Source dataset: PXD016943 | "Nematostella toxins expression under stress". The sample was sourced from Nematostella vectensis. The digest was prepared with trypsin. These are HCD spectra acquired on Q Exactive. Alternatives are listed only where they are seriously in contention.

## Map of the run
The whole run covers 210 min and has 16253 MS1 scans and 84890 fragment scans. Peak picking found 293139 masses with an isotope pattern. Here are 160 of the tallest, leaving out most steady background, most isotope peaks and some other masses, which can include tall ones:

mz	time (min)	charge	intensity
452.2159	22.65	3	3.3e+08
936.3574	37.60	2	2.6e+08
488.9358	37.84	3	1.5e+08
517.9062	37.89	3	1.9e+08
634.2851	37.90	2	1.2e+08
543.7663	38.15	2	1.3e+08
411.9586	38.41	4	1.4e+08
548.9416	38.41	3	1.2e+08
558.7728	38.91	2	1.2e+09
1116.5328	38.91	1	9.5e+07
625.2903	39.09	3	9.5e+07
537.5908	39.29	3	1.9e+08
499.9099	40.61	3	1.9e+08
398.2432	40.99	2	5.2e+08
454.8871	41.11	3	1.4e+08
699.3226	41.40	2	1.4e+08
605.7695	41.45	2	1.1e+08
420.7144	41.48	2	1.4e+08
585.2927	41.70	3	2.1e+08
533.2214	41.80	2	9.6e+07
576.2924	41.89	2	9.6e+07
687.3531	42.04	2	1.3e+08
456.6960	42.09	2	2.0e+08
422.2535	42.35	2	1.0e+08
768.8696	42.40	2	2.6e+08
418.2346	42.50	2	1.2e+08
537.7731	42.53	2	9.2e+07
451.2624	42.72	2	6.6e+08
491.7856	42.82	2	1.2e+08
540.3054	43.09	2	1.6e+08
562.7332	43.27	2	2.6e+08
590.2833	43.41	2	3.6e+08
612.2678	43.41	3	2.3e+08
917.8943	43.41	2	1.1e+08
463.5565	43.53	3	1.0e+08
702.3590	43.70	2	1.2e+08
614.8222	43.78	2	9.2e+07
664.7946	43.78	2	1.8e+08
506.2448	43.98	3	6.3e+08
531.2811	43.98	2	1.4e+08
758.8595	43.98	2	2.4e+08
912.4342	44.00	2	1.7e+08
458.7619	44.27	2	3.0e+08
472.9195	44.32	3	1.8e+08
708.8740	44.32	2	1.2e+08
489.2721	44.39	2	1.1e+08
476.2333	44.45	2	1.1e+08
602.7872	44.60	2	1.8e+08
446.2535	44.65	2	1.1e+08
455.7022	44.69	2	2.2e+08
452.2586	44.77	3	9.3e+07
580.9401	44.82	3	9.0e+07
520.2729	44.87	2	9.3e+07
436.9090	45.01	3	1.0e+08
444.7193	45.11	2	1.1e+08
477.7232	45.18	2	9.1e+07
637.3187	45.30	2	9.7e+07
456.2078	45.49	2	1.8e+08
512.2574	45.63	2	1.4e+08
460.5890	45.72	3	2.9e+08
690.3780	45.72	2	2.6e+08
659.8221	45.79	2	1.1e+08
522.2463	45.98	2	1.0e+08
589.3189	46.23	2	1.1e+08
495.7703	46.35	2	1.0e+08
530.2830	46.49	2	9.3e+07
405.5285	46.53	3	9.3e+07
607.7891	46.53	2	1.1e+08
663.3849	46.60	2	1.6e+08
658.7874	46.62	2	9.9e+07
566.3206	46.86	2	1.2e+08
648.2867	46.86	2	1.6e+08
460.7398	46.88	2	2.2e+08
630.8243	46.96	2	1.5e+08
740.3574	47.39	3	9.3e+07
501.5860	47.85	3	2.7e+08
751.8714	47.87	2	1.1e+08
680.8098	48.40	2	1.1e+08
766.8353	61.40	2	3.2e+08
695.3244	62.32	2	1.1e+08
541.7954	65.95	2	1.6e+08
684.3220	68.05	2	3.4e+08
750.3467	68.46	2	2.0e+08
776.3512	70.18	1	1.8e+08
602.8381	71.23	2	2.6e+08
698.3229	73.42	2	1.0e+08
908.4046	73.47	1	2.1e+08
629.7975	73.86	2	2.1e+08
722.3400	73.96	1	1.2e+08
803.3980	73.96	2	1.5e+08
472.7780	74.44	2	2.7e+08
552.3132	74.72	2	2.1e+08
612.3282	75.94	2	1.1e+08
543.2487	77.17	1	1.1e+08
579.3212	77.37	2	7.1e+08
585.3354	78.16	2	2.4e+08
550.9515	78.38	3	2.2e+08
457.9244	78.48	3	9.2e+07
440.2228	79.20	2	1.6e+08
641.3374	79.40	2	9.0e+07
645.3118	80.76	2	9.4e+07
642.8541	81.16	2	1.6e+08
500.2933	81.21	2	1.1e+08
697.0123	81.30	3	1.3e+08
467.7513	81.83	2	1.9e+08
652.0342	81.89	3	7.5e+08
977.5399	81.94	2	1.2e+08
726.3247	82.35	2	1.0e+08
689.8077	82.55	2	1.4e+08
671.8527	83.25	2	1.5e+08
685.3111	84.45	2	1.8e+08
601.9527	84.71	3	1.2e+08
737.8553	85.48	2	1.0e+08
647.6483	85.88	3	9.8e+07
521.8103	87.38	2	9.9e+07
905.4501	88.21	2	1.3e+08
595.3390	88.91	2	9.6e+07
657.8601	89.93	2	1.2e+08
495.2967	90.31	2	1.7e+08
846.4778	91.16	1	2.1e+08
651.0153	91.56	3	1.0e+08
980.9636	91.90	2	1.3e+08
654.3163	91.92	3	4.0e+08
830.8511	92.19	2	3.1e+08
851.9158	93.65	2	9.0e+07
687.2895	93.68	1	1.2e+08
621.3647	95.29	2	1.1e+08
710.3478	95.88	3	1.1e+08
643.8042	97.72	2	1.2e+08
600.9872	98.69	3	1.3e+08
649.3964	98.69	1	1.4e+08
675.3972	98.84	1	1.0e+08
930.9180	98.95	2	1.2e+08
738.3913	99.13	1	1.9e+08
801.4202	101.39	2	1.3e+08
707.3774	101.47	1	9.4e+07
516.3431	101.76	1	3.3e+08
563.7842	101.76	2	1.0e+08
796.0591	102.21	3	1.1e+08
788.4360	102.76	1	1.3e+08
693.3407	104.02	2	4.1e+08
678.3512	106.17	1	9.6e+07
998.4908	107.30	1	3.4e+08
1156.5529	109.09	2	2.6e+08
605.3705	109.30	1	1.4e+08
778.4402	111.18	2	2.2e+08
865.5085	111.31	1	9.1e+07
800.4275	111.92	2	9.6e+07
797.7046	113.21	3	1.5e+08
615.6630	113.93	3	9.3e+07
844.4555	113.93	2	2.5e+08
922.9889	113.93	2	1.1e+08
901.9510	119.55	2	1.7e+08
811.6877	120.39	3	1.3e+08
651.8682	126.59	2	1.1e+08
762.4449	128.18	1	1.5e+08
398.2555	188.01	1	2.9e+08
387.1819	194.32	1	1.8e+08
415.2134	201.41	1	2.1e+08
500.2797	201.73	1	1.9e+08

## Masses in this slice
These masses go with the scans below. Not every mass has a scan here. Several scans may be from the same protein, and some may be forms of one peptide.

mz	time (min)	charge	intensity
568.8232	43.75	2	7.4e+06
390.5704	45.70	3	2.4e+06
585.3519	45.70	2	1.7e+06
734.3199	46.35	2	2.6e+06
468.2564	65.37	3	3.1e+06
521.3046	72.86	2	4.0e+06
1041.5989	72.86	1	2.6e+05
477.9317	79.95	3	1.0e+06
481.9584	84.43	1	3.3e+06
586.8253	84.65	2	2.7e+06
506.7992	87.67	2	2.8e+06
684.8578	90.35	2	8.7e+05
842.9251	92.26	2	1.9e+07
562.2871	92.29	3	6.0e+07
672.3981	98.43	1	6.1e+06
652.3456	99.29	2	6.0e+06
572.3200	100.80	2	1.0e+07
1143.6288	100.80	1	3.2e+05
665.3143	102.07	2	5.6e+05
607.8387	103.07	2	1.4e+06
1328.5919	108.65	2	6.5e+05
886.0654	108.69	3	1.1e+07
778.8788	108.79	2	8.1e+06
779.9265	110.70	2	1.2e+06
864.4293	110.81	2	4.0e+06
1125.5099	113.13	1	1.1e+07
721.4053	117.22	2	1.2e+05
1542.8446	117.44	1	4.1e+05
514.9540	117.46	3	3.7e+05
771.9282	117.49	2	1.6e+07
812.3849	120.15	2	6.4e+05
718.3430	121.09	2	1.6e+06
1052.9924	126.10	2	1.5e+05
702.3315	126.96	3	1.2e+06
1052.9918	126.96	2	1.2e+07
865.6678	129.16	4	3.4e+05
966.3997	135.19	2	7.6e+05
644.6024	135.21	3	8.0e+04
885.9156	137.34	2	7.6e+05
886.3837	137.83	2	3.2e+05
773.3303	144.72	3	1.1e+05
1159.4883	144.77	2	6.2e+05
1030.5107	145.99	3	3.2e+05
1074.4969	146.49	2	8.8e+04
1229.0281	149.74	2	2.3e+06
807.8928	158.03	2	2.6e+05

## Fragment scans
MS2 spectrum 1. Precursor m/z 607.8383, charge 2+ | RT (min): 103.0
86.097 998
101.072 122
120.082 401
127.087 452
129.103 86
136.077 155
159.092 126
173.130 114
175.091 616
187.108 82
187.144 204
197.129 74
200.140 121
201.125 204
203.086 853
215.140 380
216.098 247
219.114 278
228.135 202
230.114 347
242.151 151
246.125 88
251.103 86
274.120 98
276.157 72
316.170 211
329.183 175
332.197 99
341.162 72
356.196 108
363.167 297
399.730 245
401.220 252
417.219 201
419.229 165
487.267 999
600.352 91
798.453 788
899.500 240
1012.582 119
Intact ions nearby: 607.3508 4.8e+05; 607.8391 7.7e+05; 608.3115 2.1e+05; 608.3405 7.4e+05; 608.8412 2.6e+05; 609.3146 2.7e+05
Fragment assignments: y4 = 487.267 | y5 +I = 600.352 | y7 +PT = 798.453 | y7^2 = 399.730 | y8 +T = 899.500 | y9 +L = 1012.582 | b2 +AM = 203.086 | b3 +L = 316.170 | b4 +T = 417.219 | y1-H2O = 129.103 | a2 = 175.091 | int LT-CO = 187.144 | int LT-H2O = 197.129 | int LT = 215.140 | int PGW = 341.162 | imm. L/I = 86.097 | imm. W = 159.092
Putative IDs:
* AMLTPTIPGWK 0.99
From: phosphoenolpyruvate carboxykinase (GTP) (NEMVEDRAFT_v1g166171, A7S417)

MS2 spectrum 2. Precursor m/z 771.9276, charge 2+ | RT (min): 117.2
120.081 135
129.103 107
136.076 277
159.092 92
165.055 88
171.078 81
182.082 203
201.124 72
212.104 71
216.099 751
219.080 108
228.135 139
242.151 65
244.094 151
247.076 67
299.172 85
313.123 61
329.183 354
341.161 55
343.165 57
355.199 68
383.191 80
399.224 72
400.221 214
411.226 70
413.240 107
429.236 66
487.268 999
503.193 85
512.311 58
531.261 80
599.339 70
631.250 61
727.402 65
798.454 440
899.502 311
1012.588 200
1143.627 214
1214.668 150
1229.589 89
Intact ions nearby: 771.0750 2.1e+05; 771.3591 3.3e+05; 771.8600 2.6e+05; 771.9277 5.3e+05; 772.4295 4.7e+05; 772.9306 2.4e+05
Relative to scan 1, the neutral mass is about 328.18 Da heavier. Recurring here: scan 1's y4, y7, y8 and y9. Shifted by that mass: that scan's b2 to 531.261 (b5 here).
Fragment assignments: y4 = 487.268 | y7 +PTI = 798.454 | y8 +T = 899.502 | y9 +L = 1012.588 | y10 +M = 1143.627 | y11 +A = 1214.668 | b2 +TN = 216.099 | b3 +L = 329.183 | b4 +A = 400.221 | b5 +M = 531.261 | y1-H2O = 129.103 | b4-NH3 = 383.191 | int NL = 228.135 | int NLA = 299.172 | int PGW = 341.161 | int LTPT = 413.240 | imm. W = 159.092
Putative IDs:
* TNLAMLTPTIPGWK 0.99
From: phosphoenolpyruvate carboxykinase (GTP) (NEMVEDRAFT_v1g166171, A7S417)

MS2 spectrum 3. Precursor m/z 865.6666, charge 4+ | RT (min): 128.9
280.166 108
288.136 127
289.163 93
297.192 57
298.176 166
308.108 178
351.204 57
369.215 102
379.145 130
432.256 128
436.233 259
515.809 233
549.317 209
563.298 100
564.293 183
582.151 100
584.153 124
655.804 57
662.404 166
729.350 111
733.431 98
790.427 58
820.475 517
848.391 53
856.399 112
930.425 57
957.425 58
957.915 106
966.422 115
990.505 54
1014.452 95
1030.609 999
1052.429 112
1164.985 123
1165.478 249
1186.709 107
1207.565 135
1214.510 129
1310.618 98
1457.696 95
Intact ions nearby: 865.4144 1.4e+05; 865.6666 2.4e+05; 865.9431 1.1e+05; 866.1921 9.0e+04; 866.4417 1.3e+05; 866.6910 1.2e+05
Fragment assignments: y3 +GGR = 289.163 | y4 +F = 436.233 | y5 +L = 549.317 | y6 +I = 662.404 | y8 +SA = 820.475 | y10 +PI = 1030.609 | y10^2 = 515.809 | y12 +GV = 1186.709 | b2 +FC[Carbamidomethyl] = 308.108 | b3 +A = 379.145 | b17^2 = 1052.429 | b20^2 +PAG = 1164.985 | b21^2 +V = 1214.510 | int PIS-H2O = 280.166 | int PIS = 298.176 | int PISA = 369.215 | b20^2 iso1 = 1165.478
Putative IDs:
* FC[Carbamidomethyl]APSDHC[Carbamidomethyl]PIMDKDWENPAGVPISAILFGGR at M+2 0.90
From: phosphoenolpyruvate carboxykinase (GTP) (NEMVEDRAFT_v1g166171, A7S417)

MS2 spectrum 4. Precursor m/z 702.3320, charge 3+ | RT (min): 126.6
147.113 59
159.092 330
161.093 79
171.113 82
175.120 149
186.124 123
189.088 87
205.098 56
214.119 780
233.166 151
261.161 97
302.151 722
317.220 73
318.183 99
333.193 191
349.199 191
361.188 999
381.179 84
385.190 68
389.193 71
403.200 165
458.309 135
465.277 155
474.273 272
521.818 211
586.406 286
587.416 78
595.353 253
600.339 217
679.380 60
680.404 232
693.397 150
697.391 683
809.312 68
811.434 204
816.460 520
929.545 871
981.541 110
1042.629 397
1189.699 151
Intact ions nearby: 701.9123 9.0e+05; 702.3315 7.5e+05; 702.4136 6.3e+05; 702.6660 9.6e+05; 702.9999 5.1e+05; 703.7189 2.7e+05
Fragment assignments: y1 +K = 147.113 | y3 +GI = 317.220 | y6 +PAD = 600.339 | y7 +P = 697.391 | y7^2 = 349.199 | y8 +N = 811.434 | y10 +GL = 981.541 | b2 +TS = 189.088 | b7 = 809.312 | y7-H2O = 679.380 | a2 = 161.093 | int PPAD = 381.179 | imm. W = 159.092
Putative IDs:
* TSDGDFWWEGLNPPADGIK 0.90
From: phosphoenolpyruvate carboxykinase (GTP) (NEMVEDRAFT_v1g166171, A7S417)

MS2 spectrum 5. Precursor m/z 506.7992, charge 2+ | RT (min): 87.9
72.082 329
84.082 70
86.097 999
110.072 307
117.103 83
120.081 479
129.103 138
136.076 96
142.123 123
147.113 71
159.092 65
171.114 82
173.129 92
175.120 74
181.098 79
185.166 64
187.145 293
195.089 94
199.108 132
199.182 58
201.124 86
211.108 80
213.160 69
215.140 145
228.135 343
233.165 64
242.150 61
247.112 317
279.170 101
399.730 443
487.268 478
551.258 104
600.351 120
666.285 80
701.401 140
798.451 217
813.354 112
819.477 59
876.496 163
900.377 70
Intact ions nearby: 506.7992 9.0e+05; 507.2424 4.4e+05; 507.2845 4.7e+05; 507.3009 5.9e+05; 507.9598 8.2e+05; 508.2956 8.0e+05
Compared with scan 1, the neutral mass is about 202.08 Da lighter. Recurring here: scan 1's y4, y5, y7 and y7^2. Moved by the same mass: scan 1's b4 to 215.140 (b2 here).
Fragment assignments: y1 +K = 147.113 | y4 +PGW = 487.268 | y5 +I = 600.351 | y6 +T = 701.401 | y7 +P = 798.451 | y7^2 = 399.730 | b2 +LT = 215.140 | y1-H2O = 129.103 | a2 = 187.145 | int TP-CO = 171.114 | int TP-H2O = 181.098 | int TP = 199.108 | imm. K-NH3 = 84.082 | imm. L/I = 86.097 | imm. W = 159.092
Putative IDs:
* LTPTIPGWK 0.99
From: phosphoenolpyruvate carboxykinase (GTP) (NEMVEDRAFT_v1g166171, A7S417)

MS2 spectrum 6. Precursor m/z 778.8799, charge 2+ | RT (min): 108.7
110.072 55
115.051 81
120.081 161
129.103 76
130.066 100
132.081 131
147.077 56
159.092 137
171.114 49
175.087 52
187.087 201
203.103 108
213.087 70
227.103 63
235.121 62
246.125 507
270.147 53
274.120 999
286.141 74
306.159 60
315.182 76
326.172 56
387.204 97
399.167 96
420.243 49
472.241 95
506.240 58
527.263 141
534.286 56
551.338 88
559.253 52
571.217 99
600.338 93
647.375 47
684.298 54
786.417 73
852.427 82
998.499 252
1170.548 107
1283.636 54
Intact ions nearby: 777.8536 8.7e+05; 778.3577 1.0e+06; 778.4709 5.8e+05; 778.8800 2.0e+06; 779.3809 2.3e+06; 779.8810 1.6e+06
Fragment assignments: y2 +AG = 147.077 | y5 +PEV = 472.241 | y6 +K = 600.338 | y7 +W = 786.417 | y9 +PD = 998.499 | y11 +GD = 1170.548 | y12 +L = 1283.636 | b2 +SW = 274.120 | b3 +L = 387.204 | b5 +GD = 559.253 | a2 = 246.125 | int LG = 171.114 | int DP = 213.087 | int PE = 227.103 | int LGD = 286.141 | int WK = 315.182 | int PEV = 326.172 | int PDW = 399.167 | int PDWK = 527.263 | imm. W = 159.092
Putative IDs:
* SWLGDPDWKPEVAG 0.99
From: phosphoenolpyruvate carboxykinase (GTP) (NEMVEDRAFT_v1g166171, A7S417)

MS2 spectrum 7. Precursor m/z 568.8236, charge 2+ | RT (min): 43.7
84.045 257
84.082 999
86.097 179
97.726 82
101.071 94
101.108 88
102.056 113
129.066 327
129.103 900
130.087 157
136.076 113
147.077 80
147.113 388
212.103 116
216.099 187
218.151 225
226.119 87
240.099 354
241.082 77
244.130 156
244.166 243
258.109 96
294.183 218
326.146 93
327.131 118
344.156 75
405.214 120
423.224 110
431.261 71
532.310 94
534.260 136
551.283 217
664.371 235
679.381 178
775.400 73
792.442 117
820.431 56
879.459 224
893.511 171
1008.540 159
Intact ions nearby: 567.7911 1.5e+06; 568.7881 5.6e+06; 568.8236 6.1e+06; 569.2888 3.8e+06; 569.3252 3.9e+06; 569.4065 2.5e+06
Fragment assignments: y1 +K = 147.113 | y2 +A = 218.151 | y4 +NV = 431.261 | y5 +T = 532.310 | y6 +F = 679.381 | y8 +TI = 893.511 | y9 +D = 1008.540 | b2 +KD = 244.130 | b7 = 820.431 | y1-H2O = 129.103 | y1-NH3 = 130.087 | b2-H2O = 226.119 | a1 = 101.108 | imm. K-NH3 = 84.082 | imm. L/I = 86.097
Putative IDs:
* KDTIFTNVAK 0.99
From: phosphoenolpyruvate carboxykinase (GTP) (NEMVEDRAFT_v1g166171, A7S417)

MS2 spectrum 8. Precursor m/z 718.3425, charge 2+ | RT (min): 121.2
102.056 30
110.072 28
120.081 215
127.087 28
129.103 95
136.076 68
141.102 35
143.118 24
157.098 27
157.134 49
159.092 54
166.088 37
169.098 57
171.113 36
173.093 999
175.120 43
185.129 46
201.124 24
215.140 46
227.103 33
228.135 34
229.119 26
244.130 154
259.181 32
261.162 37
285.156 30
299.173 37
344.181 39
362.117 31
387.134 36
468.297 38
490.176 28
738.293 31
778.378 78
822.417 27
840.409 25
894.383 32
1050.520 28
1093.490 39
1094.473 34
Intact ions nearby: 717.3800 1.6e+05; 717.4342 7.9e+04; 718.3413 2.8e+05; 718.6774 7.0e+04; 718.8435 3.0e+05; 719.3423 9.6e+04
Fragment assignments: y2 +PG = 173.093 | y3 +A = 244.130 | b2 +AI = 185.129 | b3 +N = 299.173 | b10 = 1093.490 | a2 = 157.134 | int GV-CO = 129.103 | int AP-CO = 141.102 | int VA-CO = 143.118 | int GV = 157.098 | int AP = 169.098 | int VA = 171.113 | int PE = 227.103 | int IN = 228.135 | int PEC[Carbamidomethyl] = 387.134 | int PEC[Carbamidomethyl]GFF = 738.293 | imm. E = 102.056 | imm. F = 120.081
Putative IDs:
* AINPEC[Carbamidomethyl]GFFGVAPG 0.70
From: phosphoenolpyruvate carboxykinase (GTP) (NEMVEDRAFT_v1g166171, A7S417), if the peptide is right

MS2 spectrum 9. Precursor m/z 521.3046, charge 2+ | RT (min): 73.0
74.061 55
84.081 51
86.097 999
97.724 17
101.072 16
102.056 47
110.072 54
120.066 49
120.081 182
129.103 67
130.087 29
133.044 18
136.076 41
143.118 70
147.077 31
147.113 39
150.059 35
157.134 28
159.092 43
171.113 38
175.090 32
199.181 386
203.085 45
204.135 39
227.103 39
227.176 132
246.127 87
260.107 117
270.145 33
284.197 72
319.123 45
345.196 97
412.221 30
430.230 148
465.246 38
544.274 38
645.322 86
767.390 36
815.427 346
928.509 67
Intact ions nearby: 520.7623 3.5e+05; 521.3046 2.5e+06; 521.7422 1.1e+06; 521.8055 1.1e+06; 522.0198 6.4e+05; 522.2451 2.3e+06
Fragment assignments: y1 +K = 147.113 | y2 +G = 204.135 | y4 +PE = 430.230 | y5 +N = 544.274 | y6 +T = 645.322 | y8 +GL = 815.427 | y9 +L = 928.509 | b2 +IL = 227.176 | b3 +G = 284.197 | y1-H2O = 129.103 | y1-NH3 = 130.087 | y4-H2O = 412.221 | a2 = 199.181 | int LG-CO = 143.118 | int LG = 171.113 | int PE = 227.103 | imm. T = 74.061 | imm. K-NH3 = 84.081 | imm. L/I = 86.097 | imm. E = 102.056
Putative IDs:
* ILGLTNPEGK 0.99
From: phosphoenolpyruvate carboxykinase (GTP) (NEMVEDRAFT_v1g166171, A7S417)

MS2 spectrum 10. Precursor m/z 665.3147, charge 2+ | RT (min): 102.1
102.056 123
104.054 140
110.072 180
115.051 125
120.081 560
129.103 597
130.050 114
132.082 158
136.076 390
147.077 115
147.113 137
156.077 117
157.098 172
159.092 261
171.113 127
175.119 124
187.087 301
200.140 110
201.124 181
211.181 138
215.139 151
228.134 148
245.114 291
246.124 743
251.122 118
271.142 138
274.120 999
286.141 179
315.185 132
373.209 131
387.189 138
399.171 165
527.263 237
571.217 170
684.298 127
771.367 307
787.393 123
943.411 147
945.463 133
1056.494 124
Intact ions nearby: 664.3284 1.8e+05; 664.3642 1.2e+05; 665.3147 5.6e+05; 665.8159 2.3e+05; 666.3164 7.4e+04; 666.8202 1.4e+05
Compared with scan 6, this peptide measures about 227.13 Da lighter. Shared peaks include scan 6's b2. Moved by the same mass: scan 6's y5 to 245.114 (y2 here), y6 to 373.209 (y3 here), y9 to 771.367 (y6 here), y11 to 943.411 (y8 here), y12 to 1056.494 (y9 here).
Fragment assignments: y2 +PE = 245.114 | y3 +K = 373.209 | y6 +PDW = 771.367 | y8 +GD = 943.411 | y9 +L = 1056.494 | b2 +SW = 274.120 | y1-H2O = 130.050 | a2 = 246.124 | int LGD = 286.141 | int PDWK = 527.263 | imm. E = 102.056 | imm. W = 159.092
Putative IDs:
* SWLGDPDWKPE 0.99
From: phosphoenolpyruvate carboxykinase (GTP) (NEMVEDRAFT_v1g166171, A7S417)

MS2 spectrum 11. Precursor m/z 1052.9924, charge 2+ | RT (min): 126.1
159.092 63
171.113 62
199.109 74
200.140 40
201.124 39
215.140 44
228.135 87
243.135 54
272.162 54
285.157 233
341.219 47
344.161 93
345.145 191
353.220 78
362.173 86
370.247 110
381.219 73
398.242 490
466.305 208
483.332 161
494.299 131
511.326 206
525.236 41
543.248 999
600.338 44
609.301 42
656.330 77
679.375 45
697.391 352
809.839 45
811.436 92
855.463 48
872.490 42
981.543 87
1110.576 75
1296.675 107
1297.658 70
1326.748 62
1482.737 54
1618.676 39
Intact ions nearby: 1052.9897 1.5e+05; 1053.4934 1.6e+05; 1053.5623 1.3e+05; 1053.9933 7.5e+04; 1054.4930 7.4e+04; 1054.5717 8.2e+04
The same neutral mass as scan 4, in a different charge state. Shared peaks include that scan's y6, y7, y8 and y10.
Fragment assignments: y6 = 600.338 | y7 +P = 697.391 | y8 +N = 811.436 | y10 +GL = 981.543 | y11 +E = 1110.576 | y12 +W = 1296.675 | y13 +W = 1482.737 | y7-H2O = 679.375 | imm. W = 159.092
Putative IDs:
* TSDGDFWWEGLNPPADGIK 0.90
From: phosphoenolpyruvate carboxykinase (GTP) (NEMVEDRAFT_v1g166171, A7S417)

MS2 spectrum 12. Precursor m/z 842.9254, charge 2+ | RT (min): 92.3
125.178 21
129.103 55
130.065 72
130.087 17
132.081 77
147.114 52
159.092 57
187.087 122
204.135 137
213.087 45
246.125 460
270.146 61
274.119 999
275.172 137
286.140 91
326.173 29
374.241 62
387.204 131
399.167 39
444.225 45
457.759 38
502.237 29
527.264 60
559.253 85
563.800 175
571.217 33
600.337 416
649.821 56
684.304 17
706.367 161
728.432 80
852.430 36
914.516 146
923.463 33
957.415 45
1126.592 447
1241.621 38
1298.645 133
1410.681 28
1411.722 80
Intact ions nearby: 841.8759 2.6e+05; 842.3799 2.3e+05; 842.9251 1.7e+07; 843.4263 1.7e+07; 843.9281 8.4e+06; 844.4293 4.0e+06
Relative to scan 6, this peptide measures about 128.09 Da heavier. Recurring here: scan 6's b2, b3 and b5. Moved by the same mass: that scan's y2 to 275.172 (y3 here), y5 to 600.337 (y6 here), y6 to 728.432 (y7 here), y7 to 914.516 (y8 here), y9 to 1126.592 (y10 here).
Fragment assignments: y1 +K = 147.114 | y2 +G = 204.135 | y3 +A = 275.172 | y4 +V = 374.241 | y6 +PE = 600.337 | y7 +K = 728.432 | y8 +W = 914.516 | y8^2 = 457.759 | y10 +PD = 1126.592 | y10^2 = 563.800 | y11 +D = 1241.621 | y12 +G = 1298.645 | y12^2 = 649.821 | y13 +L = 1411.722 | y13^2 = 706.367 | b2 +SW = 274.119 | b3 +L = 387.204 | b4 +G = 444.225 | b5 +D = 559.253 | b8 +PDW = 957.415 | b12 = 1410.681 | y1-H2O = 129.103 | y1-NH3 = 130.087 | a2 = 246.125 | int DP = 213.087 | int LGD = 286.140 | int PEV = 326.173 | int PDW = 399.167 | int PDWK = 527.264 | imm. W = 159.092
Putative IDs:
* SWLGDPDWKPEVAGK 0.99
From: phosphoenolpyruvate carboxykinase (GTP) (NEMVEDRAFT_v1g166171, A7S417)

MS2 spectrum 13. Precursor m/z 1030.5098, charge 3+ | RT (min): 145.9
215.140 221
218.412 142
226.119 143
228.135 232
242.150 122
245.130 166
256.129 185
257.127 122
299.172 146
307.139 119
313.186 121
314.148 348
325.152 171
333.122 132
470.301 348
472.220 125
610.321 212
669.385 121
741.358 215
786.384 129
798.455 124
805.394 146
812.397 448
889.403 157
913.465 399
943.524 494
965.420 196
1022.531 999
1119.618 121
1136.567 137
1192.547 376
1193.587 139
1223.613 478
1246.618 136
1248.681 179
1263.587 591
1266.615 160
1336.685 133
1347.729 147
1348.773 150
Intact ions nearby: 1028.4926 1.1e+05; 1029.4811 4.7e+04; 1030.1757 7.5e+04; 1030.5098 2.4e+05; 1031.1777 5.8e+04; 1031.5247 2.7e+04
Fragment assignments: y5 = 610.321 | y6 +M = 741.358 | y7 +A = 812.397 | y9 +PI = 1022.531 | y10 +N = 1136.567 | y11 +S = 1223.613 | y12 +L = 1336.685 | y17^2 = 913.465 | b3 +AIN = 299.172 | b11 = 1192.547 | b12 +A = 1263.587 | y23-H2O^2 = 1193.587 | int APG = 226.119 | int IN = 228.135 | int PGT = 256.129
Putative IDs:
* AINPEC[Carbamidomethyl]GFFGVAPGTSFLSNPIAMSTFQK at M+1 0.90
From: phosphoenolpyruvate carboxykinase (GTP) (NEMVEDRAFT_v1g166171, A7S417)

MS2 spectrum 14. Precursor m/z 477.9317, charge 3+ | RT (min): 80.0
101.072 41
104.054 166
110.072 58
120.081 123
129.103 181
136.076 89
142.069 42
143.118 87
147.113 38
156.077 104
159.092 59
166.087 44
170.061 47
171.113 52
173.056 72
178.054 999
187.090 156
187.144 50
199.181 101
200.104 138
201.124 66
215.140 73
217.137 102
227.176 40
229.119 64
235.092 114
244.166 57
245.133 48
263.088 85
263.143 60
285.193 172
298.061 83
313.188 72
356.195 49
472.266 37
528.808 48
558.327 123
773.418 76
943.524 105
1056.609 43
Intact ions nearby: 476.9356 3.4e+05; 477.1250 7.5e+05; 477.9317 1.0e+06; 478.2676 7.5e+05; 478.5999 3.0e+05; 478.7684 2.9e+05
Fragment assignments: y1 +K = 147.113 | y5 = 558.327 | y7 +TN = 773.418 | y9 +GL = 943.524 | y9^2 = 472.266 | y10 +L = 1056.609 | y10^2 = 528.808 | b2 +MM = 263.088 | y1-H2O = 129.103 | a2 = 235.092 | imm. M = 104.054
Putative IDs:
* MMILGLTNPEGKK 0.99
From: phosphoenolpyruvate carboxykinase (GTP) (NEMVEDRAFT_v1g166171, A7S417)

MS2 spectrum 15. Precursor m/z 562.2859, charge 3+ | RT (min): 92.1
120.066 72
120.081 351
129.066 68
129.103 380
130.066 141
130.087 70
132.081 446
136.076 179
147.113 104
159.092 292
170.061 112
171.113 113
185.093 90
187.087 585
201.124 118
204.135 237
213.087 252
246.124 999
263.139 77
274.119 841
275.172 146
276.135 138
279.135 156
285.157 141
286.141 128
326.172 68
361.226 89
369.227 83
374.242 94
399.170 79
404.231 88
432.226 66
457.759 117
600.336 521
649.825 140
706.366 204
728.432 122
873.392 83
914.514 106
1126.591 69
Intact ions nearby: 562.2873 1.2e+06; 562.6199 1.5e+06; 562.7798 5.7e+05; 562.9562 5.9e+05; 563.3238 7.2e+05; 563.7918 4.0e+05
Same neutral mass as scan 12, in a different charge state and at about the same time. The peaks in common include that scan's y4, y6, y7, y8, y8^2, y10, y12^2 and y13^2.
Fragment assignments: y1 +K = 147.113 | y2 +G = 204.135 | y3 +A = 275.172 | y4 +V = 374.242 | y6 +PE = 600.336 | y7 +K = 728.432 | y8 +W = 914.514 | y8^2 = 457.759 | y10 +PD = 1126.591 | y12^2 +GD = 649.825 | y13^2 +L = 706.366 | b2 +SW = 274.119 | y1-H2O = 129.103 | y1-NH3 = 130.087 | a2 = 246.124 | int AG = 129.066 | int LG = 171.113 | int DP-CO = 185.093 | int DP = 213.087 | int LGD = 286.141 | int PEV = 326.172 | int PDW = 399.170 | imm. W = 159.092
Putative IDs:
* SWLGDPDWKPEVAGK 0.99
From: phosphoenolpyruvate carboxykinase (GTP) (NEMVEDRAFT_v1g166171, A7S417)

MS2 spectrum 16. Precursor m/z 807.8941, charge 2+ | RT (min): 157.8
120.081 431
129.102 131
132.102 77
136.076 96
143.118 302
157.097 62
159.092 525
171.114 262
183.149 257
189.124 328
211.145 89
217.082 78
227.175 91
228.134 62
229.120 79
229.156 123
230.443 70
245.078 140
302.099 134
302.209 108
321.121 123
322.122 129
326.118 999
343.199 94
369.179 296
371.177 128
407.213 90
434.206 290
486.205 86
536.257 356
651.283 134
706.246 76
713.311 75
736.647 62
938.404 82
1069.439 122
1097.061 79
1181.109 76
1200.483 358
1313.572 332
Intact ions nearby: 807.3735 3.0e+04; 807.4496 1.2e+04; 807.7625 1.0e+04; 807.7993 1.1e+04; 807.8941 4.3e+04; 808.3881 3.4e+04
Fragment assignments: y1 +L = 132.102 | y2 +G = 189.124 | y3 +L = 302.209 | b2 +DE = 245.078 | b3 +G = 302.099 | b8 = 938.404 | b9 +M = 1069.439 | b10 +M = 1200.483 | b11 +I = 1313.572 | y2-H2O = 171.114 | a2 = 217.082 | imm. W = 159.092
Putative IDs:
* DEGWLAEHMMILGL 0.99
From: phosphoenolpyruvate carboxykinase (GTP) (NEMVEDRAFT_v1g166171, A7S417)

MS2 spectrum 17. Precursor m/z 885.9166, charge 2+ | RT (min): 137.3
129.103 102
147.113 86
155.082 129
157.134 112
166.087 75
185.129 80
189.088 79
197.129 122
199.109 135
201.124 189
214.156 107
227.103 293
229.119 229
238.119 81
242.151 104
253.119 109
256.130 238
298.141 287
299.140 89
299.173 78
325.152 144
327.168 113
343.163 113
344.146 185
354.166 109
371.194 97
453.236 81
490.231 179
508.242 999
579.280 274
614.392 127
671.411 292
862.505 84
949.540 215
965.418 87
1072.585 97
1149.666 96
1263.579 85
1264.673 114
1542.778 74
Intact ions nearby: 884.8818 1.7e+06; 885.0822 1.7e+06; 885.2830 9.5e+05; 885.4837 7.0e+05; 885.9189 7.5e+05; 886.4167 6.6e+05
Fragment assignments: y1 +F = 166.087 | y2 +S = 253.119 | y3 +T = 354.166 | y5 +PG = 508.242 | y6 +A = 579.280 | b2 +AI = 185.129 | b3 +N = 299.173 | b12 = 1263.579 | y5-H2O = 490.231 | a2 = 157.134 | int PGT-H2O = 238.119 | int PGT = 256.130 | int APGT = 327.168 | int PGTS = 343.163
Putative IDs:
* AINPEC[Carbamidomethyl]GFFGVAPGTSF 0.90
From: phosphoenolpyruvate carboxykinase (GTP) (NEMVEDRAFT_v1g166171, A7S417)

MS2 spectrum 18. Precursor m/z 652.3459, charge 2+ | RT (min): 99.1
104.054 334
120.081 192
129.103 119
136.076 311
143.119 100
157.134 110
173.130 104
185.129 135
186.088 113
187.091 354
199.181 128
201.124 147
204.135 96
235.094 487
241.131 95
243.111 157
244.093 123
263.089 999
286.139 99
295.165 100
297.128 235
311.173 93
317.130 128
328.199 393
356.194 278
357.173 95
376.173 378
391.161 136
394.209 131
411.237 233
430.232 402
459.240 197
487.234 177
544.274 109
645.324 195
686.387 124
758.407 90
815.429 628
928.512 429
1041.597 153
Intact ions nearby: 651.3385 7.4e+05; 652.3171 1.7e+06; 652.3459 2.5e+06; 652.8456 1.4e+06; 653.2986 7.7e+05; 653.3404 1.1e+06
Compared with scan 14, the neutral mass is about 128.10 Da lighter. The peaks in common include that scan's b2. Moved by the same mass: that scan's y5 to 430.232 (y4 here), y7 to 645.324 (y6 here), y9 to 815.429 (y8 here), y10 to 928.512 (y9 here).
Fragment assignments: y2 +GK = 204.135 | y4 +PE = 430.232 | y5 +N = 544.274 | y6 +T = 645.324 | y7 +L = 758.407 | y8 +G = 815.429 | y9 +L = 928.512 | y10 +I = 1041.597 | b2 +MM = 263.089 | b3 +I = 376.173 | y1-H2O = 129.103 | a2 = 235.094 | imm. M = 104.054
Putative IDs:
* MMILGLTNPEGK 0.99
From: phosphoenolpyruvate carboxykinase (GTP) (NEMVEDRAFT_v1g166171, A7S417)

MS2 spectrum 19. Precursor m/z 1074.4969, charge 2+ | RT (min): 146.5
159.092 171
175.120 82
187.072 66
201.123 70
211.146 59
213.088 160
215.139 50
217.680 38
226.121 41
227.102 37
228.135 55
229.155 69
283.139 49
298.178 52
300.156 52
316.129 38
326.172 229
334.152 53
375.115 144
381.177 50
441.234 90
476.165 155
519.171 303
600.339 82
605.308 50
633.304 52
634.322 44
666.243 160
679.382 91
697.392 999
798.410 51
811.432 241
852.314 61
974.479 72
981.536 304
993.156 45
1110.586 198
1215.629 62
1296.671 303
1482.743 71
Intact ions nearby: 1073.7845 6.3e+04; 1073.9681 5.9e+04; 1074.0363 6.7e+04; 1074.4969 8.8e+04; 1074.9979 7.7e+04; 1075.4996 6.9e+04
Fragment assignments: y6 = 600.339 | y7 +P = 697.392 | y8 +N = 811.432 | y10 +GL = 981.536 | y11 +E = 1110.586 | y12 +W = 1296.671 | y13 +W = 1482.743 | b5 = 519.171 | b6 +F = 666.243 | b7 +W = 852.314 | y7-H2O = 679.382 | int EG = 187.072 | int LN = 228.135 | int EGL = 300.156 | int WE = 316.129 | int SDGD = 375.115 | int PPAD = 381.177 | imm. W = 159.092
Putative IDs:
* [Carbamyl]-TSDGDFWWEGLNPPADGIK 0.40
From: phosphoenolpyruvate carboxykinase (GTP) (NEMVEDRAFT_v1g166171, A7S417), if the peptide is right

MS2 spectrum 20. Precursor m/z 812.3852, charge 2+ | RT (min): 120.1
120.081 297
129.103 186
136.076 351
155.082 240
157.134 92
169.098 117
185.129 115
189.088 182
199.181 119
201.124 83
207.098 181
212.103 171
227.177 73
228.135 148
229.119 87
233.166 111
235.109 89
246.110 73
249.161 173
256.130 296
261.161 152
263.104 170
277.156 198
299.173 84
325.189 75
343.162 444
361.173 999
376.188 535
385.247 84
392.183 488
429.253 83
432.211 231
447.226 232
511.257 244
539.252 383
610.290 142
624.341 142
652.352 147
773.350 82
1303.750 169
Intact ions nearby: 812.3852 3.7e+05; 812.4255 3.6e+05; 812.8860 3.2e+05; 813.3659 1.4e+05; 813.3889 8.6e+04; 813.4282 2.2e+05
Against scan 17, this peptide measures about 147.06 Da lighter. Shared peaks include scan 17's b2 and b3. Shifted by that mass: that scan's y3 to 207.098 (y2 here), y5 to 361.173 (y4 here), y6 to 432.211 (y5 here).
Fragment assignments: y2 +TS = 207.098 | y4 +PG = 361.173 | y5 +A = 432.211 | b2 +AI = 185.129 | b3 +N = 299.173 | y2-H2O = 189.088 | y3-H2O = 246.110 | y4-H2O = 343.162 | a2 = 157.134 | int GVA = 228.135 | int PGT = 256.130 | int INP = 325.189 | imm. F = 120.081
Putative IDs:
* AINPEC[Carbamidomethyl]GFFGVAPGTS 0.90
From: phosphoenolpyruvate carboxykinase (GTP) (NEMVEDRAFT_v1g166171, A7S417)

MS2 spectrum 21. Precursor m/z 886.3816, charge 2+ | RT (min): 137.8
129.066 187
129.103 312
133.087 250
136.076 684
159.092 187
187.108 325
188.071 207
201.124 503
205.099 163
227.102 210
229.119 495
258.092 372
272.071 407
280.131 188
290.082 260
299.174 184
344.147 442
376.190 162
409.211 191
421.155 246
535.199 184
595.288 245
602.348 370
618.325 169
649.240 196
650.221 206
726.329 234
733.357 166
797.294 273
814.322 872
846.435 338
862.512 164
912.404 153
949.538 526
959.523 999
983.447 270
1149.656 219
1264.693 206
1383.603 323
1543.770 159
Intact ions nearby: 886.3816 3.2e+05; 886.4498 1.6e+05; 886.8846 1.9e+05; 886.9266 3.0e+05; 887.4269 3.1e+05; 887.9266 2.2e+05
Fragment assignments: y3 +FDK = 409.211 | y4 +W = 595.288 | y5 +M = 726.329 | y6 +W = 912.404 | y7 +A = 983.447 | y11 = 1383.603 | b2 +EC[Carbamidomethyl] = 290.082 | y1-H2O = 129.103 | b2-H2O = 272.071 | imm. W = 159.092
Putative IDs:
* EC[Carbamidomethyl]VGDDIAWMWFDK 0.99
From: phosphoenolpyruvate carboxykinase (GTP) (NEMVEDRAFT_v1g166171, A7S417)

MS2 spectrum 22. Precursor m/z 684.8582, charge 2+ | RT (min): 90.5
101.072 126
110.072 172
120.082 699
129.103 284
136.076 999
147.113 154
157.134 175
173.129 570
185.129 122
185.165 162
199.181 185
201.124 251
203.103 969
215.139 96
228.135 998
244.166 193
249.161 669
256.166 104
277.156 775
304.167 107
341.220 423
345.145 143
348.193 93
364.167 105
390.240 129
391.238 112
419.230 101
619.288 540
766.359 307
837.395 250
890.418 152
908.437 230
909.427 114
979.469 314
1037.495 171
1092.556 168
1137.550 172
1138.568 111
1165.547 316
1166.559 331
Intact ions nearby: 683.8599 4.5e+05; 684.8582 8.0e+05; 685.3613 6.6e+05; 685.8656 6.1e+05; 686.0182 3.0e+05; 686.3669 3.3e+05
Fragment assignments: y1 +K = 147.113 | y3 +C[Carbamidomethyl]G = 364.167 | y6 +PSA = 619.288 | y7 +F = 766.359 | y8 +A = 837.395 | y9 +A = 908.437 | y10 +A = 979.469 | y11 +I = 1092.556 | b2 +IY = 277.156 | b3 +I = 390.240 | y1-H2O = 129.103 | y9-H2O = 890.418 | a2 = 249.161 | int IA-CO = 157.134 | int IA = 185.129 | int IAA = 256.166 | int YIA = 348.193 | int YIAA = 419.230 | imm. F = 120.082 | imm. Y = 136.076
Putative IDs:
* IYIAAAFPSAC[Carbamidomethyl]GK 0.99
From: phosphoenolpyruvate carboxykinase (GTP) (NEMVEDRAFT_v1g166171, A7S417)

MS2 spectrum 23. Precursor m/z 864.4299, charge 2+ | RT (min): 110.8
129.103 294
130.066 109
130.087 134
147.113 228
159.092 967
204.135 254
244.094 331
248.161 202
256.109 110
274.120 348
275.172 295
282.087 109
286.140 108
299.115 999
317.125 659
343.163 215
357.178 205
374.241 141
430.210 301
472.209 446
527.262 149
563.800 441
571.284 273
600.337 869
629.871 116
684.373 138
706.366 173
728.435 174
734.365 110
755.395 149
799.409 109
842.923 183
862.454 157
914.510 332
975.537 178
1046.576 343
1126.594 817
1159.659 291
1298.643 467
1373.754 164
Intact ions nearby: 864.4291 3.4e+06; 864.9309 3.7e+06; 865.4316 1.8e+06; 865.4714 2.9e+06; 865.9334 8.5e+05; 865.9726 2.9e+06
Relative to scan 12, this peptide measures about 43.01 Da heavier. Recurring here: scan 12's y4, y6, y7, y8, y10, y10^2, y12 and y13^2. Shifted by that mass: scan 12's b2 to 317.125, b3 to 430.210.
Fragment assignments: y1 +K = 147.113 | y2 +G = 204.135 | y3 +A = 275.172 | y4 +V = 374.241 | y6 +PE = 600.337 | y7 +K = 728.435 | y8 +W = 914.510 | y10 +PD = 1126.594 | y10^2 = 563.800 | y12 +GD = 1298.643 | y13^2 +L = 706.366 | y14^2 +W = 799.409 | b2 +[Carbamyl]-SW = 317.125 | b3 +L = 430.210 | y1-H2O = 129.103 | y1-NH3 = 130.087 | b2-H2O = 299.115 | int LGD = 286.140 | int EVAG = 357.178 | int PDWK = 527.262 | imm. W = 159.092
Putative IDs:
* [Carbamyl]-SWLGDPDWKPEVAGK 0.90
From: phosphoenolpyruvate carboxykinase (GTP) (NEMVEDRAFT_v1g166171, A7S417)

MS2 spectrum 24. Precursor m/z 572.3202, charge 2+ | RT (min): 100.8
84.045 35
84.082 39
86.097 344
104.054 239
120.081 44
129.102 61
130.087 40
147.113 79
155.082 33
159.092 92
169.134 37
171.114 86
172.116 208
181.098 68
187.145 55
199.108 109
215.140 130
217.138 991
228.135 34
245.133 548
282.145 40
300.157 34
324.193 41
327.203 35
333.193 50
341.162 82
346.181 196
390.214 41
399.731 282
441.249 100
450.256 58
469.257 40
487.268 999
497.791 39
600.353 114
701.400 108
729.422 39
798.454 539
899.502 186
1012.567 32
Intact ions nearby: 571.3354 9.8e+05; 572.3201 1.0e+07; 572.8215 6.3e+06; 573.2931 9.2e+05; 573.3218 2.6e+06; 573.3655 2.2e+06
Against scan 1, the neutral mass is about 71.04 Da lighter. Recurring here: that scan's y4, y5, y7, y7^2 and y8. Moved by the same mass: scan 1's b3 to 245.133 (b2 here), b4 to 346.181 (b3 here).
Fragment assignments: y1 +K = 147.113 | y2 +W = 333.193 | y3 +G = 390.214 | y4 +P = 487.268 | y5 +I = 600.353 | y6 +T = 701.400 | y7 +P = 798.454 | y7^2 = 399.731 | y8 +T = 899.502 | y8^2 = 450.256 | b2 +ML = 245.133 | b3 +T = 346.181 | y1-H2O = 129.102 | y1-NH3 = 130.087 | y4-H2O = 469.257 | y8-H2O^2 = 441.249 | y9-H2O^2 = 497.791 | a2 = 217.138 | int PG = 155.082 | int TP-CO = 171.114 | int TP-H2O = 181.098 | int LT-CO = 187.145 | int TP = 199.108 | int LT = 215.140 | int TPT-H2O = 282.145 | int TPT = 300.157 | int PGW = 341.162 | imm. K-NH3 = 84.082 | imm. L/I = 86.097 | imm. M = 104.054 | imm. W = 159.092
Putative IDs:
* MLTPTIPGWK 0.99
From: phosphoenolpyruvate carboxykinase (GTP) (NEMVEDRAFT_v1g166171, A7S417)

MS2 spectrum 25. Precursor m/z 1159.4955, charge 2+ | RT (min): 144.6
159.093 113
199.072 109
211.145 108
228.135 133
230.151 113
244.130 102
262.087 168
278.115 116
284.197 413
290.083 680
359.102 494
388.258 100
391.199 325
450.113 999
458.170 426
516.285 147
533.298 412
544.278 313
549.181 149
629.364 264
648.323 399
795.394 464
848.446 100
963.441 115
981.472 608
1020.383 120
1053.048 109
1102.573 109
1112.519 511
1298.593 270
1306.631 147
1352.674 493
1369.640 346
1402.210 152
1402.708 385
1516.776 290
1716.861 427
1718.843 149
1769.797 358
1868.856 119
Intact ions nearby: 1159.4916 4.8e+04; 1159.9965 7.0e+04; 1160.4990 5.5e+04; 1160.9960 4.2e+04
Fragment assignments: y5 = 533.298 | y6 +D = 648.323 | y7 +F = 795.394 | y8 +W = 981.472 | y9 +M = 1112.519 | y10 +W = 1298.593 | y11 +A = 1369.640 | y15 = 1769.797 | y16 +V = 1868.856 | b2 +C[Carbamidomethyl]E = 290.083 | b3 +C[Carbamidomethyl] = 450.113 | b4 +V = 549.181 | b9 = 1020.383 | a2 = 262.087 | int DK = 244.130 | int FDK = 391.199 | imm. W = 159.093
Putative IDs:
* C[Carbamidomethyl]EC[Carbamidomethyl]VGDDIAWMWFDKDGTL 0.99
From: phosphoenolpyruvate carboxykinase (GTP) (NEMVEDRAFT_v1g166171, A7S417)

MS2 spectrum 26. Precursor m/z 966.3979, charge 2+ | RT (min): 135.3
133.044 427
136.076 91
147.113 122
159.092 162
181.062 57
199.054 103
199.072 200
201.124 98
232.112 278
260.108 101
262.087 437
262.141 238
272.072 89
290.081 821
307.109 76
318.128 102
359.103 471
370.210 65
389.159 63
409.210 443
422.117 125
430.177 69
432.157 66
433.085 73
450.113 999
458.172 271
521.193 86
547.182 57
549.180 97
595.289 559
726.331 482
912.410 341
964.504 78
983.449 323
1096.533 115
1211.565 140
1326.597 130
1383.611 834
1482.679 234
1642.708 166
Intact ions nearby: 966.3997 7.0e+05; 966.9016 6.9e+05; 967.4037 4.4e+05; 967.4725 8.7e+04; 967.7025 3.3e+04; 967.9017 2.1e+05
Compared with scan 21, the neutral mass is about 160.03 Da heavier. Shared peaks include that scan's y3, y4, y5, y6, y7 and y11. Moved by the same mass: scan 21's b2 to 450.113 (b3 here).
Fragment assignments: y1 +K = 147.113 | y2 +D = 262.141 | y3 +F = 409.210 | y4 +W = 595.289 | y5 +M = 726.331 | y6 +W = 912.410 | y7 +A = 983.449 | y8 +I = 1096.533 | y9 +D = 1211.565 | y10 +D = 1326.597 | y11 +G = 1383.611 | y12 +V = 1482.679 | y13 +C[Carbamidomethyl] = 1642.708 | b2 +C[Carbamidomethyl]E = 290.081 | b3 +C[Carbamidomethyl] = 450.113 | b4 +V = 549.180 | b2-H2O = 272.072 | a1 = 133.044 | a2 = 262.087 | a3 = 422.117 | int C[Carbamidomethyl]V-CO = 232.112 | int C[Carbamidomethyl]V = 260.108 | int WM = 318.128 | int C[Carbamidomethyl]VGD = 432.157 | imm. W = 159.092
Putative IDs:
* C[Carbamidomethyl]EC[Carbamidomethyl]VGDDIAWMWFDK 0.99
From: phosphoenolpyruvate carboxykinase (GTP) (NEMVEDRAFT_v1g166171, A7S417)

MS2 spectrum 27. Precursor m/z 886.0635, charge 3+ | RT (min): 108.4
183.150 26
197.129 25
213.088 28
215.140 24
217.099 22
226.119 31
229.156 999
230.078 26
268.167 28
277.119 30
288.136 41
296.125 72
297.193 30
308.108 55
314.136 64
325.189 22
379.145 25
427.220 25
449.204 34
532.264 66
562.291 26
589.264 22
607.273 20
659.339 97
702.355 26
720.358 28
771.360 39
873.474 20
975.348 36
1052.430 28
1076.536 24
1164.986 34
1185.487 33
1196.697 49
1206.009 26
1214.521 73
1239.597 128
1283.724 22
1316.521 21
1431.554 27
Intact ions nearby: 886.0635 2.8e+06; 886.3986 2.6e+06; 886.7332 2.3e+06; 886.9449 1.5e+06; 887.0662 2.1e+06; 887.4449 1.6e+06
Fragment assignments: y2 +PI = 229.156 | b2 +FC[Carbamidomethyl] = 308.108 | b3 +A = 379.145 | b8 = 975.348 | b10 +PI = 1185.487 | b11 +M = 1316.521 | b12 +D = 1431.554 | b17^2 = 1052.430 | b20^2 +PAG = 1164.986 | b21^2 +V = 1214.521 | b21-NH3^2 = 1206.009 | int VP = 197.129 | int PAG = 226.119 | int PAGV = 325.189
Putative IDs:
* FC[Carbamidomethyl]APSDHC[Carbamidomethyl]PIMDKDWENPAGVPI 0.90
From: phosphoenolpyruvate carboxykinase (GTP) (NEMVEDRAFT_v1g166171, A7S417)

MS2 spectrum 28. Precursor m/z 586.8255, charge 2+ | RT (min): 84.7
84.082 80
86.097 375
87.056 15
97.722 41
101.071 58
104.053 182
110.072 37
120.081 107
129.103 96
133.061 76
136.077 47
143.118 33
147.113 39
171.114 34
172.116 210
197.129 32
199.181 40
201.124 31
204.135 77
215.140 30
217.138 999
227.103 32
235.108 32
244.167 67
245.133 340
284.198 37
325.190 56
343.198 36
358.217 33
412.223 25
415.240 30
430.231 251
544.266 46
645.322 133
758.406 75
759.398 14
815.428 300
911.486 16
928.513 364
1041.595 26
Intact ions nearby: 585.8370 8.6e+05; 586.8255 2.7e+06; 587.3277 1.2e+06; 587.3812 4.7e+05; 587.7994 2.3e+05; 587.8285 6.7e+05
Compared with scan 18, this peptide measures about 131.04 Da lighter. Recurring here: scan 18's y2, y4, y6, y7, y8, y9 and y10. Moved by the same mass: scan 18's b3 to 245.133 (b2 here).
Fragment assignments: y1 +K = 147.113 | y2 +G = 204.135 | y4 +PE = 430.231 | y6 +TN = 645.322 | y7 +L = 758.406 | y8 +G = 815.428 | y9 +L = 928.513 | y10 +I = 1041.595 | b2 +MI = 245.133 | b3 +L = 358.217 | b4 +G = 415.240 | y1-H2O = 129.103 | y4-H2O = 412.223 | y9-NH3 = 911.486 | a2 = 217.138 | int LG-CO = 143.118 | int LG = 171.114 | int LT-H2O = 197.129 | int LT = 215.140 | int PE = 227.103 | int ILG = 284.198 | imm. K-NH3 = 84.082 | imm. L/I = 86.097 | imm. N = 87.056 | imm. M = 104.053
Putative IDs:
* MILGLTNPEGK 0.99
From: phosphoenolpyruvate carboxykinase (GTP) (NEMVEDRAFT_v1g166171, A7S417)

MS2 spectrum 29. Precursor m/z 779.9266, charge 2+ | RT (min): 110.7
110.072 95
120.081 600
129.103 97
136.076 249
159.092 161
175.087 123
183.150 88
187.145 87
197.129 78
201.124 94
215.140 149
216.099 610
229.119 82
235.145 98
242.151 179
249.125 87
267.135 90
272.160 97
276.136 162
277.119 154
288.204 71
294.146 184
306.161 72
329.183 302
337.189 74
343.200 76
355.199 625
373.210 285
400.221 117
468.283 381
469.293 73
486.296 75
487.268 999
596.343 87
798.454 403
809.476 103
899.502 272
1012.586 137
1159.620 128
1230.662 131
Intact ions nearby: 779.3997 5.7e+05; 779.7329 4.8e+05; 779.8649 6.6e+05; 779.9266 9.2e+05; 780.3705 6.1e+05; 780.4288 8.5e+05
Relative to scan 2, the neutral mass is about 16.00 Da heavier. Shared peaks include that scan's b2, b3, b4, y4, y7, y8 and y9. Shifted by that mass: that scan's y10 to 1159.620, y11 to 1230.662.
Fragment assignments: y4 = 487.268 | y7 +PTI = 798.454 | y8 +T = 899.502 | y9 +L = 1012.586 | y10 +M[Oxidation] = 1159.620 | y11 +A = 1230.662 | b2 +TN = 216.099 | b3 +L = 329.183 | b4 +A = 400.221 | y1-H2O = 129.103 | b6-CH4SO = 596.343 | int LT-CO = 187.145 | int LT-H2O = 197.129 | int LT = 215.140 | imm. W = 159.092
Putative IDs:
* TNLAM[Oxidation]LTPTIPGWK 0.99
From: phosphoenolpyruvate carboxykinase (GTP) (NEMVEDRAFT_v1g166171, A7S417)

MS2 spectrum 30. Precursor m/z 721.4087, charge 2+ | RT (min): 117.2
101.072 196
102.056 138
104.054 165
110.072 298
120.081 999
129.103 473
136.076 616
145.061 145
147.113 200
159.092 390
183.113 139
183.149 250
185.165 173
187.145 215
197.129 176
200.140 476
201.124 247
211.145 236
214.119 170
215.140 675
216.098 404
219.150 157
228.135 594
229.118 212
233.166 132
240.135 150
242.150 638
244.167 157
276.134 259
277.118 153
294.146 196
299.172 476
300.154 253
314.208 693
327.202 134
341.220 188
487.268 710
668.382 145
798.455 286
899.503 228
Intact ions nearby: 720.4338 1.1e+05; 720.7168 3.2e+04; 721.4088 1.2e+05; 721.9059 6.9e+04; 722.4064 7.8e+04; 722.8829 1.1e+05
Relative to scan 2, this peptide measures about 101.04 Da lighter. The peaks in common include scan 2's y4, y7 and y8.
Fragment assignments: y1 +K = 147.113 | y4 +PGW = 487.268 | y7 +PTI = 798.455 | y8 +T = 899.503 | b2 +NL = 228.135 | b3 +A = 299.172 | y1-H2O = 129.103 | a2 = 200.140 | imm. M = 104.054 | imm. W = 159.092
Putative IDs:
* NLAMLTPTIPGWK 0.90
From: phosphoenolpyruvate carboxykinase (GTP) (NEMVEDRAFT_v1g166171, A7S417)

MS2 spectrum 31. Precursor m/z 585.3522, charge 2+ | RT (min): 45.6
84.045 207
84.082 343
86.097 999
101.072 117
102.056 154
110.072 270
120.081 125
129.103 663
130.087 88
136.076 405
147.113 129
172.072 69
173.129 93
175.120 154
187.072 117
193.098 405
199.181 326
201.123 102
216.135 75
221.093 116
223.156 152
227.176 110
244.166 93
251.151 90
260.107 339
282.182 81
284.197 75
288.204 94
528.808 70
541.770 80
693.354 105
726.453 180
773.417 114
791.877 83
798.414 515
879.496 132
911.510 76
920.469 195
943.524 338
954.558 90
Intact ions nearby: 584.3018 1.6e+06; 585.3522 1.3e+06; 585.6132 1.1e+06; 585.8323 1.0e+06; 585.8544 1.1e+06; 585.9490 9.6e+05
Compared with scan 9, the neutral mass is about 128.10 Da heavier. Recurring here: scan 9's b2, b3 and y1. Shifted by that mass: scan 9's y6 to 773.417 (y7 here), y8 to 943.524 (y9 here).
Fragment assignments: y1 +K = 147.113 | y7 = 773.417 | y9 +GL = 943.524 | y10^2 +L = 528.808 | b2 +IL = 227.176 | b3 +G = 284.197 | y1-H2O = 129.103 | y1-NH3 = 130.087 | a2 = 199.181 | imm. E-H2O = 84.045 | imm. K-NH3 = 84.082 | imm. L/I = 86.097 | imm. E = 102.056
Putative IDs:
* ILGLTNPEGKK 0.85
From: phosphoenolpyruvate carboxykinase (GTP) (NEMVEDRAFT_v1g166171, A7S417)

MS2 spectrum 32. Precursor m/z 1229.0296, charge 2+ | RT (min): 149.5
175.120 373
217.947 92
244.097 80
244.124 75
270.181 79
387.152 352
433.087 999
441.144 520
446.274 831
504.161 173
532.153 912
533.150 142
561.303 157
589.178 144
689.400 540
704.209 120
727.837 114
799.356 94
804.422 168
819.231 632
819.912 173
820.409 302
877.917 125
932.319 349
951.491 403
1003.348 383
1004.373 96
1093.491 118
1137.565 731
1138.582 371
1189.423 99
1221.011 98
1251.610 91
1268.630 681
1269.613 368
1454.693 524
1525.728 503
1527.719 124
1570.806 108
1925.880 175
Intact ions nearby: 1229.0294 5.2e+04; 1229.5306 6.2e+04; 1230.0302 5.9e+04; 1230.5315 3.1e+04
Fragment assignments: y1 +R = 175.120 | y4 +GTL = 446.274 | y5 +D = 561.303 | y6 +K = 689.400 | y7 +D = 804.422 | y8 +F = 951.491 | y9 +W = 1137.565 | y10 +M = 1268.630 | y11 +W = 1454.693 | y11^2 = 727.837 | y12 +A = 1525.728 | y13^2 +I = 819.912 | y16 +GDD = 1925.880 | b3 +C[Pyro-carbamidomethyl]EC[Carbamidomethyl] = 433.087 | b4 +V = 532.153 | b5 +G = 589.178 | b6 +D = 704.209 | b7 +D = 819.231 | b8 +I = 932.319 | b9 +A = 1003.348 | b10 +W = 1189.423 | a4 = 504.161 | int VGDD = 387.152 | y13^2 iso1 = 820.409
Putative IDs:
* C[Pyro-carbamidomethyl]EC[Carbamidomethyl]VGDDIAWMWFDKDGTLR 0.75
From: phosphoenolpyruvate carboxykinase (GTP) (NEMVEDRAFT_v1g166171, A7S417), if the peptide is right

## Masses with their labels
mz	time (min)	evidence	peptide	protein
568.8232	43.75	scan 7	KDTIFTNVAK	phosphoenolpyruvate carboxykinase (GTP) (A7S417)
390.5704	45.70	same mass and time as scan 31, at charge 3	ILGLTNPEGKK	phosphoenolpyruvate carboxykinase (GTP) (A7S417)
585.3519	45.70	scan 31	ILGLTNPEGKK	phosphoenolpyruvate carboxykinase (GTP) (A7S417)
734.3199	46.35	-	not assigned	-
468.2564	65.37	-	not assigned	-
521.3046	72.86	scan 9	ILGLTNPEGK	phosphoenolpyruvate carboxykinase (GTP) (A7S417)
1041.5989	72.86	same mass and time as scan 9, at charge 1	ILGLTNPEGK	phosphoenolpyruvate carboxykinase (GTP) (A7S417)
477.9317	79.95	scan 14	MMILGLTNPEGKK	phosphoenolpyruvate carboxykinase (GTP) (A7S417)
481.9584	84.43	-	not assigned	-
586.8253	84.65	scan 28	MILGLTNPEGK	phosphoenolpyruvate carboxykinase (GTP) (A7S417)
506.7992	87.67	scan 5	LTPTIPGWK	phosphoenolpyruvate carboxykinase (GTP) (A7S417)
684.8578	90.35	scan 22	IYIAAAFPSAC[Carbamidomethyl]GK	phosphoenolpyruvate carboxykinase (GTP) (A7S417)
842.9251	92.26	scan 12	SWLGDPDWKPEVAGK	phosphoenolpyruvate carboxykinase (GTP) (A7S417)
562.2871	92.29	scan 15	SWLGDPDWKPEVAGK	phosphoenolpyruvate carboxykinase (GTP) (A7S417)
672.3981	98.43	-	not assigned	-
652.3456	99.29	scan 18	MMILGLTNPEGK	phosphoenolpyruvate carboxykinase (GTP) (A7S417)
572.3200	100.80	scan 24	MLTPTIPGWK	phosphoenolpyruvate carboxykinase (GTP) (A7S417)
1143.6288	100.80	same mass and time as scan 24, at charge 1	MLTPTIPGWK	phosphoenolpyruvate carboxykinase (GTP) (A7S417)
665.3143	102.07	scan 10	SWLGDPDWKPE	phosphoenolpyruvate carboxykinase (GTP) (A7S417)
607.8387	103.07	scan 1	AMLTPTIPGWK	phosphoenolpyruvate carboxykinase (GTP) (A7S417)
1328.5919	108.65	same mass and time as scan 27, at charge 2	FC[Carbamidomethyl]APSDHC[Carbamidomethyl]PIMDKDWENPAGVPI	phosphoenolpyruvate carboxykinase (GTP) (A7S417)
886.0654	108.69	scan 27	FC[Carbamidomethyl]APSDHC[Carbamidomethyl]PIMDKDWENPAGVPI	phosphoenolpyruvate carboxykinase (GTP) (A7S417)
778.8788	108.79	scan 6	SWLGDPDWKPEVAG	phosphoenolpyruvate carboxykinase (GTP) (A7S417)
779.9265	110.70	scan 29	TNLAM[Oxidation]LTPTIPGWK	phosphoenolpyruvate carboxykinase (GTP) (A7S417)
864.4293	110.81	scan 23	[Carbamyl]-SWLGDPDWKPEVAGK	phosphoenolpyruvate carboxykinase (GTP) (A7S417)
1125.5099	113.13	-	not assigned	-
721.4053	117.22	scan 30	NLAMLTPTIPGWK	phosphoenolpyruvate carboxykinase (GTP) (A7S417)
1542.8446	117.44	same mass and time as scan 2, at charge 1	TNLAMLTPTIPGWK	phosphoenolpyruvate carboxykinase (GTP) (A7S417)
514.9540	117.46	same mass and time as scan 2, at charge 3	TNLAMLTPTIPGWK	phosphoenolpyruvate carboxykinase (GTP) (A7S417)
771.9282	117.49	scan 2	TNLAMLTPTIPGWK	phosphoenolpyruvate carboxykinase (GTP) (A7S417)
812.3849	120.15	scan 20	AINPEC[Carbamidomethyl]GFFGVAPGTS	phosphoenolpyruvate carboxykinase (GTP) (A7S417)
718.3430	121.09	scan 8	AINPEC[Carbamidomethyl]GFFGVAPG (uncertain)	phosphoenolpyruvate carboxykinase (GTP) (A7S417), if the peptide is right
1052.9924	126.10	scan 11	TSDGDFWWEGLNPPADGIK	phosphoenolpyruvate carboxykinase (GTP) (A7S417)
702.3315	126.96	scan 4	TSDGDFWWEGLNPPADGIK	phosphoenolpyruvate carboxykinase (GTP) (A7S417)
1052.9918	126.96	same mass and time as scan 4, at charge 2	TSDGDFWWEGLNPPADGIK	phosphoenolpyruvate carboxykinase (GTP) (A7S417)
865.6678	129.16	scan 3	FC[Carbamidomethyl]APSDHC[Carbamidomethyl]PIMDKDWENPAGVPISAILFGGR at M+2	phosphoenolpyruvate carboxykinase (GTP) (A7S417)
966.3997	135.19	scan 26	C[Carbamidomethyl]EC[Carbamidomethyl]VGDDIAWMWFDK	phosphoenolpyruvate carboxykinase (GTP) (A7S417)
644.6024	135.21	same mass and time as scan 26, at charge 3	C[Carbamidomethyl]EC[Carbamidomethyl]VGDDIAWMWFDK	phosphoenolpyruvate carboxykinase (GTP) (A7S417)
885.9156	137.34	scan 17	AINPEC[Carbamidomethyl]GFFGVAPGTSF	phosphoenolpyruvate carboxykinase (GTP) (A7S417)
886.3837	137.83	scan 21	EC[Carbamidomethyl]VGDDIAWMWFDK	phosphoenolpyruvate carboxykinase (GTP) (A7S417)
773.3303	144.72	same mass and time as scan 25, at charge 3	C[Carbamidomethyl]EC[Carbamidomethyl]VGDDIAWMWFDKDGTL	phosphoenolpyruvate carboxykinase (GTP) (A7S417)
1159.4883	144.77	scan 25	C[Carbamidomethyl]EC[Carbamidomethyl]VGDDIAWMWFDKDGTL	phosphoenolpyruvate carboxykinase (GTP) (A7S417)
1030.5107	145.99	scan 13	AINPEC[Carbamidomethyl]GFFGVAPGTSFLSNPIAMSTFQK at M+1	phosphoenolpyruvate carboxykinase (GTP) (A7S417)
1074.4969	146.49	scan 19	[Carbamyl]-TSDGDFWWEGLNPPADGIK (only a guess)	phosphoenolpyruvate carboxykinase (GTP) (A7S417), if the peptide is right
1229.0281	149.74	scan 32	C[Pyro-carbamidomethyl]EC[Carbamidomethyl]VGDDIAWMWFDKDGTLR (uncertain)	phosphoenolpyruvate carboxykinase (GTP) (A7S417), if the peptide is right
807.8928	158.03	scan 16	DEGWLAEHMMILGL	phosphoenolpyruvate carboxykinase (GTP) (A7S417)

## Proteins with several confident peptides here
- Scans 1, 2, 3, 4, 5, 6, 7, 9, 10, 11, 12, 13, 14, 15, 16, 17, 18, 20, 21, 22, 23, 24, 25, 26, 27, 28, 29, 30 and 31: 25 peptides of phosphoenolpyruvate carboxykinase (GTP) (NEMVEDRAFT_v1g166171, A7S417). These scans cover residues 253-319, 321-377, 380-394 and 406-436 of its 627 residues. Scans 8, 19 and 32 may belong here too.